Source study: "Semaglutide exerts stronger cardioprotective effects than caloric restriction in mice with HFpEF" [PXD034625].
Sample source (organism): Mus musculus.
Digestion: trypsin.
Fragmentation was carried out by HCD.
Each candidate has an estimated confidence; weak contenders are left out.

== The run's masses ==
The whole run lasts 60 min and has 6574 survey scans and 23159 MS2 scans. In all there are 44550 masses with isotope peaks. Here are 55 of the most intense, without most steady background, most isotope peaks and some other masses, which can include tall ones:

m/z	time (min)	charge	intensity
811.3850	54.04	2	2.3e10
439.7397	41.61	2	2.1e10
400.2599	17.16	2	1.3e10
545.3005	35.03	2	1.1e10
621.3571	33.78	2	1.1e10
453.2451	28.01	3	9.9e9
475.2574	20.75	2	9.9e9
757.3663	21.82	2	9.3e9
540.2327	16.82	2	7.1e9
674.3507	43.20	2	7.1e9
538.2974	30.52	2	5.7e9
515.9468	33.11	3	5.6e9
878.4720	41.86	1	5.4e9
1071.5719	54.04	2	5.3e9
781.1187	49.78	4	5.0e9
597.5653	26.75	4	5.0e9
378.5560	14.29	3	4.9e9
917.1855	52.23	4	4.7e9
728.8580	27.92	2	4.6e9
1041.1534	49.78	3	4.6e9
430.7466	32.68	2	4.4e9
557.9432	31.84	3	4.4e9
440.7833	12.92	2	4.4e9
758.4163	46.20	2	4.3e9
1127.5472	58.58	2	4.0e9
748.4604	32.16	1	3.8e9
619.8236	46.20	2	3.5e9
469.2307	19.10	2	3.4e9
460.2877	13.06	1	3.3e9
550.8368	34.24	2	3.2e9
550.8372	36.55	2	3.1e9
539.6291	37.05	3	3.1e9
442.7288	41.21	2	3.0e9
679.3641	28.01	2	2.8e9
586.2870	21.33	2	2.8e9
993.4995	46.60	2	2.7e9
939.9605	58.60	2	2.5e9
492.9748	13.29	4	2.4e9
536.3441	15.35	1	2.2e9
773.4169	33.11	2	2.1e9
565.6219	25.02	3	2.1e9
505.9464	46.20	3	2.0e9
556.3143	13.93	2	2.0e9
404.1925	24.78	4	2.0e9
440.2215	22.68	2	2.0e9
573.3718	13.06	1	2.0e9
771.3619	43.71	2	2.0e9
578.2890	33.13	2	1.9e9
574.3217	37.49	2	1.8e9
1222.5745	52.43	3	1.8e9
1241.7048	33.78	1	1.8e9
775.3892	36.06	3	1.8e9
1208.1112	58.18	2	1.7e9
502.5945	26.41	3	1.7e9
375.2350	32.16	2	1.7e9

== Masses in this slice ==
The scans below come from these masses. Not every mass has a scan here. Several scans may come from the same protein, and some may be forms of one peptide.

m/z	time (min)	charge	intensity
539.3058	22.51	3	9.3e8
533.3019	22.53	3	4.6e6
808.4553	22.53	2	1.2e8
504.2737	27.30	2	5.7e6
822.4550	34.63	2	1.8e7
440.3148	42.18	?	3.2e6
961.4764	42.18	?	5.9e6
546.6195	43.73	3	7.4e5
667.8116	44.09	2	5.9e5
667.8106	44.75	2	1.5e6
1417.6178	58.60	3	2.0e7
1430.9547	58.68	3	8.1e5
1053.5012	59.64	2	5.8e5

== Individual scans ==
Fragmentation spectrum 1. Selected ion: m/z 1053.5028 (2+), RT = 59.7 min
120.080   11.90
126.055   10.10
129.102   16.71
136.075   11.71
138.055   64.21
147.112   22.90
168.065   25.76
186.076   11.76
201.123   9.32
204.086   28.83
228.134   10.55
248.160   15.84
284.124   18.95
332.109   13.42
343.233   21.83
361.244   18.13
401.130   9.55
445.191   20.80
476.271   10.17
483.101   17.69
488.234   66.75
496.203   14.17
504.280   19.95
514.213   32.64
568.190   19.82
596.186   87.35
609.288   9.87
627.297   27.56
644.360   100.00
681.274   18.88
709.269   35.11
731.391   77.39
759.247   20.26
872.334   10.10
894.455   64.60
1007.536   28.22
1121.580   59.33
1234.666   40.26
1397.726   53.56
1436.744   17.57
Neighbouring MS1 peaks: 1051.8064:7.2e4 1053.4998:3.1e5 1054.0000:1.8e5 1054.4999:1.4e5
Peak annotations: y1-H2O = 129.102; immonium Y = 136.075; y1 = 147.112; b2 = 201.123; internal-LN = 228.134; y2 = 248.160; internal-PAD = 284.124; internal-SED = 332.109; y3-H2O = 343.233; y3 = 361.244; b4 = 445.191; y4 = 476.271; internal-SEDC[+47.9847] = 483.101; internal-LYLN = 504.280; a5 = 568.190; b5 = 596.186; y6 = 644.360; a6 = 681.274; b6 = 709.269; y7 = 731.391; b7 = 872.334; y8 = 894.455; y9 = 1007.536; y10 = 1121.580; y11 = 1234.666; y12 = 1397.726
Sequences that fit:
- ISEDC[+47.9847]LYLNIYSPADLTK (probable)
Source protein: Carboxylesterase 1C (Ces1c, P23953)

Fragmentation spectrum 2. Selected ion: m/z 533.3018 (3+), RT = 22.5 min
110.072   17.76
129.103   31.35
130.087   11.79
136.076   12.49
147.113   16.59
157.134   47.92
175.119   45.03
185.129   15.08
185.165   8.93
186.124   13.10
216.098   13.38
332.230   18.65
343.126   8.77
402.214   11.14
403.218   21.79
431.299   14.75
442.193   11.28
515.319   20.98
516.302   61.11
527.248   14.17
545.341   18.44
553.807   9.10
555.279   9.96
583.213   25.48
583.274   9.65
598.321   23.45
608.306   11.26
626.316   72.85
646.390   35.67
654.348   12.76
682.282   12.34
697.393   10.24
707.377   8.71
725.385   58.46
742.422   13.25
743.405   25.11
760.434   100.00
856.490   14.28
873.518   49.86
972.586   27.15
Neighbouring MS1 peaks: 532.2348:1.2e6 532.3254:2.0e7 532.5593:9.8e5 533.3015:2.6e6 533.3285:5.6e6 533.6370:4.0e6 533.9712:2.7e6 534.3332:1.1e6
Peak annotations: y1-H2O = 129.103; y1-NH3 = 130.087; y1 = 147.113; a2 = 157.134; b2 = 185.129; internal-GK = 186.124; internal-NT = 216.098; y3 = 332.230; internal-S[-18.0106]ESG = 343.126; y4 = 431.299; b6 = 527.248; y5 = 545.341; a7 = 598.321; b7-H2O = 608.306; b7 = 626.316; y6 = 646.390; a8 = 697.393; b8 = 725.385; y7-H2O = 742.422; y7-NH3 = 743.405; y7 = 760.434; y8-NH3 = 856.490; y8 = 873.518; y9 = 972.586
Sequences that fit:
- AIS[-18.0106]ESGVVINTNVGKK (outside chance)
- AISES[-18.0106]GVVINTNVGKK (outside chance)
- AISE[-18.0106]SGVVINTNVGKK (outside chance)
Source protein: Carboxylesterase 1C (Ces1c, P23953)

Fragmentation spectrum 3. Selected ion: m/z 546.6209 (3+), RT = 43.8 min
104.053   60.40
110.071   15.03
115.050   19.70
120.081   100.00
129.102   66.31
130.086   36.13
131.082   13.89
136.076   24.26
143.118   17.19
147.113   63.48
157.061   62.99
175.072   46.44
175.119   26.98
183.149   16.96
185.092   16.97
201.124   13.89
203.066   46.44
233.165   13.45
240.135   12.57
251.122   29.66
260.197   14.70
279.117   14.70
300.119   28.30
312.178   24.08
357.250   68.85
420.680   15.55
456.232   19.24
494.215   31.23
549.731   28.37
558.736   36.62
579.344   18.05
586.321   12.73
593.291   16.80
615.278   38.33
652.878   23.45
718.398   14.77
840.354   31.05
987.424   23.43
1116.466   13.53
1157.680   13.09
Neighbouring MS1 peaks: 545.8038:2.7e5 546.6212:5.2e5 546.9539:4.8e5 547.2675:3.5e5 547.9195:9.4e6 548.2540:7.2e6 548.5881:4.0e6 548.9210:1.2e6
Peak annotations: immonium M = 104.053; immonium F = 120.081; y1-H2O = 129.102; y1-NH3 = 130.086; y1 = 147.113; a2 = 175.072; b2 = 203.066; internal-MF-CO = 251.122; y2 = 260.197; internal-MF = 279.117; y3 = 357.250; y10++ = 579.344; y11++ = 652.878; y12++ = 718.398; y10 = 1157.680
Sequences that fit:
- SDMFSTEKEILPLK (probable)
Source protein: Carboxylesterase 1C (Ces1c, P23953)

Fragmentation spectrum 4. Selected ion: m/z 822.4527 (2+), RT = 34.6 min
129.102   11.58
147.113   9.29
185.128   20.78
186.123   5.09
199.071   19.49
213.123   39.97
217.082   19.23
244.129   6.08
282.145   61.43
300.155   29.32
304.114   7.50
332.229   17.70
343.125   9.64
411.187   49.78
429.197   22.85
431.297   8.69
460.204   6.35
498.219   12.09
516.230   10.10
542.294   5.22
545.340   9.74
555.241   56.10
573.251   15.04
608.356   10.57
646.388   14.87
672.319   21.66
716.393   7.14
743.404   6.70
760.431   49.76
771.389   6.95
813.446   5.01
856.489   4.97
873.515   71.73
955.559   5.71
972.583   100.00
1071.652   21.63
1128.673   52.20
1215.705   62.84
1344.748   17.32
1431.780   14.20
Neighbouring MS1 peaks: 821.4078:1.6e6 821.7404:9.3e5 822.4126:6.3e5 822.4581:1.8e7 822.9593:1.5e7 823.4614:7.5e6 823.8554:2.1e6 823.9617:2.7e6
Peak annotations: y1-H2O = 129.102; y1 = 147.113; a2 = 185.128; internal-GK = 186.123; internal-SE-H2O = 199.071; b2 = 213.123; internal-SE = 217.082; internal-SGV = 244.129; b3-H2O = 282.145; b3 = 300.155; internal-SES = 304.114; y3 = 332.229; b4-H2O = 411.187; b4 = 429.197; y4 = 431.297; b5-H2O = 498.219; b5 = 516.230; y5 = 545.340; b6-H2O = 555.241; b6 = 573.251; y12++ = 608.356; y6 = 646.388; b7 = 672.319; y14++ = 716.393; y7-NH3 = 743.404; y7 = 760.431; b8 = 771.389; precursor-H2O++ = 813.446; y8-NH3 = 856.489; y8 = 873.515; y9-NH3 = 955.559; y9 = 972.583; y10 = 1071.652; y11 = 1128.673; y12 = 1215.705; y13 = 1344.748; y14 = 1431.780
Sequences that fit:
- [+27.9949]-AISESGVVINTNVGKK (probable)
Source protein: Carboxylesterase 1C (Ces1c, P23953)

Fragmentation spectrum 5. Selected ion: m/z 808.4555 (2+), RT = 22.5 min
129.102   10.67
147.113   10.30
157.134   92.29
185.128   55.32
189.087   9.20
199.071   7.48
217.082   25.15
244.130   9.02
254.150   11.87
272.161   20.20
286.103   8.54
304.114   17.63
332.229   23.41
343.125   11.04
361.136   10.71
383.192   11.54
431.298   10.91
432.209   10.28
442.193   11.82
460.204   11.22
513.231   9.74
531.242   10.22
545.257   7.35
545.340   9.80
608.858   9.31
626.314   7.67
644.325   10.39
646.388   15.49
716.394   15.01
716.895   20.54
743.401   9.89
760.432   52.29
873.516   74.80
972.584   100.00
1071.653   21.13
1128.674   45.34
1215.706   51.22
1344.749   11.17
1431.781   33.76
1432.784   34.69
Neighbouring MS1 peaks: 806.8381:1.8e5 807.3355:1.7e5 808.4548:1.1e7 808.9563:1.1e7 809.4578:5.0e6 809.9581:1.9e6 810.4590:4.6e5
Relative to scan 4, the neutral mass is about 27.99 Da lighter. Recurring here: that scan's y8, y9, y10, y11, y12, y13, y14 and y14++. Shifted by that mass: scan 4's b2 to 185.128, b3 to 272.161, b6 to 545.257, b7 to 644.325, b8 to 743.401.
Peak annotations: y1-H2O = 129.102; y1 = 147.113; a2 = 157.134; b2 = 185.128; internal-SE-CO = 189.087; internal-SE-H2O = 199.071; internal-SE = 217.082; internal-SGV = 244.130; b3-H2O = 254.150; b3 = 272.161; internal-SES-H2O = 286.103; internal-SES = 304.114; y3 = 332.229; internal-SESG = 361.136; b4-H2O = 383.192; y4 = 431.298; b6 = 545.257; y5 = 545.340; b7-H2O = 626.314; b7 = 644.325; y6 = 646.388; y14++ = 716.394; y14++ 13C = 716.895; b8 = 743.401; y7 = 760.432; y8 = 873.516; y9 = 972.584; y10 = 1071.653; y11 = 1128.674; y12 = 1215.706; y13 = 1344.749; y14 = 1431.781; y14 13C = 1432.784
Sequences that fit:
- AISESGVVINTNVGKK (secure)
Source protein: Carboxylesterase 1C (Ces1c, P23953)

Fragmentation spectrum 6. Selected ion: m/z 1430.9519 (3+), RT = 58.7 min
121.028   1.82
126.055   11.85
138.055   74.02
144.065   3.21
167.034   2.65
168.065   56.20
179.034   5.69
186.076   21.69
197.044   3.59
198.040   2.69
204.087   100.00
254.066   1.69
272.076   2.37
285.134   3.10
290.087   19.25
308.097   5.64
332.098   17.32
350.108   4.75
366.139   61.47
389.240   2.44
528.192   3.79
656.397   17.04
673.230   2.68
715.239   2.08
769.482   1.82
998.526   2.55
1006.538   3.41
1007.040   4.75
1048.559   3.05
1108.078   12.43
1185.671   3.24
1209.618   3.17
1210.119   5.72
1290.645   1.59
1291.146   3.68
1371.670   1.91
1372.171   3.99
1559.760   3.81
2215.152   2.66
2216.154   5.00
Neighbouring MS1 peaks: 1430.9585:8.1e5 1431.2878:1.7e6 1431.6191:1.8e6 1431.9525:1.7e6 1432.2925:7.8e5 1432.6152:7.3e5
Peak annotations: HexNAc fragment = 138.055; HexNAc fragment = 144.065; HexNAc-2H2O = 168.065; HexNAc-H2O = 186.076; HexNAc = 204.087; b2 = 285.134; NeuGc-H2O = 290.087; NeuGc = 308.097; HexHexNAc = 366.139; y3 = 389.240; Hex2HexNAc = 528.192; y6 = 656.397; y7 = 769.482; Y0++ = 1006.538; Y0++ 13C = 1007.040; Y1++ = 1108.078; y11 = 1185.671; Y2++ = 1209.618; Y2++ 13C = 1210.119; Y3++ = 1290.645; Y3++ 13C = 1291.146; Y4++ = 1371.670; Y4++ 13C = 1372.171; Y1 = 2215.152; Y1 13C = 2216.154
Sequences that fit:
- FHSDLN[+2277.7888]ISESLIPAVIEK via the M+1 peak (probable)
Source protein: a variant or close relative of Carboxylesterase 1C (Ces1c, P23953)

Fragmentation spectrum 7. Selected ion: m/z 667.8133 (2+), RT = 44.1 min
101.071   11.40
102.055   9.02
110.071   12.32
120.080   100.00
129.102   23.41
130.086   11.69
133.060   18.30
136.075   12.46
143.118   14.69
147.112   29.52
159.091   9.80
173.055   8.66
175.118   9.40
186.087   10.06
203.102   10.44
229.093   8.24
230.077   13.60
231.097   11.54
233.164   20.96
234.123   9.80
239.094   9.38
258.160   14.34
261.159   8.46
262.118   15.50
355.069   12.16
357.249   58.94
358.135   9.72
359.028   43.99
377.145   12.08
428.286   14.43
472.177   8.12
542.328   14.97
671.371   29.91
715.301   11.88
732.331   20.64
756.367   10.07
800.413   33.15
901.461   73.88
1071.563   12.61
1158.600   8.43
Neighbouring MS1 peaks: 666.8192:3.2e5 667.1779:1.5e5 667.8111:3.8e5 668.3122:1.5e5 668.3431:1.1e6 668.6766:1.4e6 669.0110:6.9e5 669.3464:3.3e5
Peak annotations: immonium Q = 101.071; immonium F = 120.080; y1 = 133.060; immonium W = 159.091; y2-NH3 = 173.055; y3-H2O = 229.093; y3-NH3 = 230.077; a2 = 258.160; internal-FGG = 262.118; internal-QDN = 358.135; y4-NH3 = 377.145; b6 = 756.367
Sequences that fit:
- WVQDNIANFGGN (uncertain)
Source protein: Carboxylesterase 1C (Ces1c, P23953) (or a close relative), if the peptide is right

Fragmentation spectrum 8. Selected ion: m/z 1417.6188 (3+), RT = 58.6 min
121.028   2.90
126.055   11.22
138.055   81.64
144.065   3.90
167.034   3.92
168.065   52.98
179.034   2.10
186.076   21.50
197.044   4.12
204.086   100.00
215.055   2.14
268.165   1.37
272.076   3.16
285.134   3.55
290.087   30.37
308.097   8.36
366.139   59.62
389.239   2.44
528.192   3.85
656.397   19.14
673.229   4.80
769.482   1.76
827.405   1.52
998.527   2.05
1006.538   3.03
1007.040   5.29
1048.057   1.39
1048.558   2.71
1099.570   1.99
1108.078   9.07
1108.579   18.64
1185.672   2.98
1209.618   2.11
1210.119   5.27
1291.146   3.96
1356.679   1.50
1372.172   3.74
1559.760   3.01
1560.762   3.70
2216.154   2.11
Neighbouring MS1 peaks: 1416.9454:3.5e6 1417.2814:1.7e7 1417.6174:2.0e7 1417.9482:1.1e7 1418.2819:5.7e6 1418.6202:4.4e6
Peak annotations: HexNAc fragment = 138.055; HexNAc fragment = 144.065; HexNAc-2H2O = 168.065; HexNAc-H2O = 186.076; HexNAc = 204.086; internal-PAV = 268.165; b2 = 285.134; NeuGc-H2O = 290.087; NeuGc = 308.097; HexHexNAc = 366.139; y3 = 389.239; Hex2HexNAc = 528.192; y6 = 656.397; y7 = 769.482; b7 = 827.405; Y0++ = 1006.538; Y0++ 13C = 1007.040; Y1++ = 1108.078; Y1++ 13C = 1108.579; y11 = 1185.672; Y2++ = 1209.618; Y2++ 13C = 1210.119; b12 = 1356.679
Sequences that fit:
- FHSDLN[+2236.7623]ISESLIPAVIEK via the M+2 peak (probable)
Source protein: a variant or close relative of Carboxylesterase 1C (Ces1c, P23953)

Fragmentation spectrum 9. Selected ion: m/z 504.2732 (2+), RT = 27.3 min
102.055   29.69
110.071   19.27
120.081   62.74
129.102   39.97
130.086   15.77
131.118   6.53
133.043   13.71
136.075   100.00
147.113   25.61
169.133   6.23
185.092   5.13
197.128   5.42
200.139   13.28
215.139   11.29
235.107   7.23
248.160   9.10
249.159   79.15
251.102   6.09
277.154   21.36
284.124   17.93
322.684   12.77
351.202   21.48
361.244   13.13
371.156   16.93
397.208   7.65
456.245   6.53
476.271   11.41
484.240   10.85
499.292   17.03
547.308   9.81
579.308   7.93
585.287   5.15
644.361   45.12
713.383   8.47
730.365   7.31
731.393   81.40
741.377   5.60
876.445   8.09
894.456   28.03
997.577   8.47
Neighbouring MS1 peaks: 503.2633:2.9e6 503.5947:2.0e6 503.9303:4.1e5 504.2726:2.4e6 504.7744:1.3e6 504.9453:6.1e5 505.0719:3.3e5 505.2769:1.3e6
Compared with scan 1, this peptide measures about 1098.46 Da lighter. Shared peaks include that scan's y1, y2, y3, y4, y6, y7 and y8.
Peak annotations: y1-H2O = 129.102; y1-NH3 = 130.086; immonium Y = 136.075; y1 = 147.113; internal-SP = 185.092; internal-LT-H2O = 197.128; internal-LT = 215.139; y2 = 248.160; a2 = 249.159; internal-YS = 251.102; b2 = 277.154; internal-PAD = 284.124; y6++ = 322.684; y3 = 361.244; internal-SPAD = 371.156; internal-PADL = 397.208; y4 = 476.271; y5 = 547.308; y6 = 644.361; y7-H2O = 713.383; y7 = 731.393; y8-H2O = 876.445; y8 = 894.456
Sequences that fit:
- IYSPADLTK (secure)
Source protein: Carboxylesterase 1C (Ces1c, P23953)

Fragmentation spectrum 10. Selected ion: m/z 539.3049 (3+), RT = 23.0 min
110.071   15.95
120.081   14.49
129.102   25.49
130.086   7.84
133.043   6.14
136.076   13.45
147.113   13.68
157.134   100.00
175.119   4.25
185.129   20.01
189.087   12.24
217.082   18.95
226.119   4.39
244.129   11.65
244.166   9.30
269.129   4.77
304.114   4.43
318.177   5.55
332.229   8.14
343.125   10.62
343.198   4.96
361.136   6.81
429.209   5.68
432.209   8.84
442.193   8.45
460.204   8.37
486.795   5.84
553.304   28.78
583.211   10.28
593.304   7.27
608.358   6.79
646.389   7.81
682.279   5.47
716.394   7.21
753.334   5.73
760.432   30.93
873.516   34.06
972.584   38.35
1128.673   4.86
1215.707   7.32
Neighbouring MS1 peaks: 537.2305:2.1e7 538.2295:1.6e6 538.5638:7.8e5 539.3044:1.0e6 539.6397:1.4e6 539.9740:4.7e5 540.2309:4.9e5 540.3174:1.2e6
The same neutral mass as scan 5, at another charge. The peaks in common include that scan's y3, y6, y7, y8, y9, y11, y12 and y14++.
Peak annotations: y1-H2O = 129.102; y1-NH3 = 130.086; y1 = 147.113; a2 = 157.134; b2 = 185.129; internal-SE-CO = 189.087; internal-SE = 217.082; internal-SGV-H2O = 226.119; internal-SGV = 244.129; a3 = 244.166; internal-SES = 304.114; y3 = 332.229; internal-SGVV = 343.198; internal-SESG = 361.136; internal-NTNV = 429.209; y9++ = 486.795; y12++ = 608.358; y6 = 646.389; y14++ = 716.394; y7 = 760.432; y8 = 873.516; y9 = 972.584; y11 = 1128.673; y12 = 1215.707
Sequences that fit:
- AISESGVVINTNVGKK (secure)
Source protein: Carboxylesterase 1C (Ces1c, P23953)

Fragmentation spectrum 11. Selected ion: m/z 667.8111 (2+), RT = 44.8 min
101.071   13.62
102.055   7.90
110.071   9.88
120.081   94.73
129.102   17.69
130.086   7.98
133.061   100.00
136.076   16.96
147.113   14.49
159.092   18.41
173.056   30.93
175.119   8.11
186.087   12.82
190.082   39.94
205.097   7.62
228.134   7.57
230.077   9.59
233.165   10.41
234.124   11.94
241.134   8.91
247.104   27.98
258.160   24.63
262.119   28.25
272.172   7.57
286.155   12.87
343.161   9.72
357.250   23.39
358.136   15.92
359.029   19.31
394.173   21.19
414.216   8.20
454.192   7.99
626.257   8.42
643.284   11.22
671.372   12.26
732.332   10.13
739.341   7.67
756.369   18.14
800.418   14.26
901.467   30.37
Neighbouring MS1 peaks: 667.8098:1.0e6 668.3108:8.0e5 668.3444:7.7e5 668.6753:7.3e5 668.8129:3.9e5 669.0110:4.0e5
Peak annotations: immonium Q = 101.071; immonium F = 120.081; y1 = 133.061; immonium W = 159.092; y2-NH3 = 173.056; internal-AN = 186.087; y2 = 190.082; internal-FG = 205.097; internal-VQ = 228.134; y3-NH3 = 230.077; internal-NF-CO = 234.124; y3 = 247.104; a2 = 258.160; internal-NF = 262.119; b2 = 286.155; internal-VQD = 343.161; internal-QDN = 358.136; y4 = 394.173; b3 = 414.216; b5-NH3 = 626.257; b5 = 643.284; b6-NH3 = 739.341; b6 = 756.369
Sequences that fit:
- WVQDNIANFGGN (secure)
Source protein: Carboxylesterase 1C (Ces1c, P23953) (or a close relative)

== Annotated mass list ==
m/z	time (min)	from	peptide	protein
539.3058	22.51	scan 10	AISESGVVINTNVGKK	Ces1c
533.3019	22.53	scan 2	AIS[-18.0106]ESGVVINTNVGKK (site uncertain)	Ces1c
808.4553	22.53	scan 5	AISESGVVINTNVGKK	Ces1c
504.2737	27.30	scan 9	IYSPADLTK	Ces1c
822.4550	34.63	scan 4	[+27.9949]-AISESGVVINTNVGKK	Ces1c
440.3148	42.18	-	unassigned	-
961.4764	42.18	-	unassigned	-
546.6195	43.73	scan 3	SDMFSTEKEILPLK	Ces1c
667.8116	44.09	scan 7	WVQDNIANFGGN (uncertain)	Ces1c (or a close relative), if the peptide is right
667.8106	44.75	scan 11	WVQDNIANFGGN	Ces1c (or a close relative)
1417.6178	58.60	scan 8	FHSDLN[+2236.7623]ISESLIPAVIEK via the M+2 peak	a variant or close relative of Ces1c
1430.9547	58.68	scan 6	FHSDLN[+2277.7888]ISESLIPAVIEK via the M+1 peak	a variant or close relative of Ces1c
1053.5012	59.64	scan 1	ISEDC[+47.9847]LYLNIYSPADLTK	Ces1c

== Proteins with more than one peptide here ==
- Scans 1, 2, 3, 4, 5, 6, 8, 9, 10 and 11: 6 peptides of Carboxylesterase 1C (Ces1c, P23953) or of its close relatives. Scan 7 may belong here too.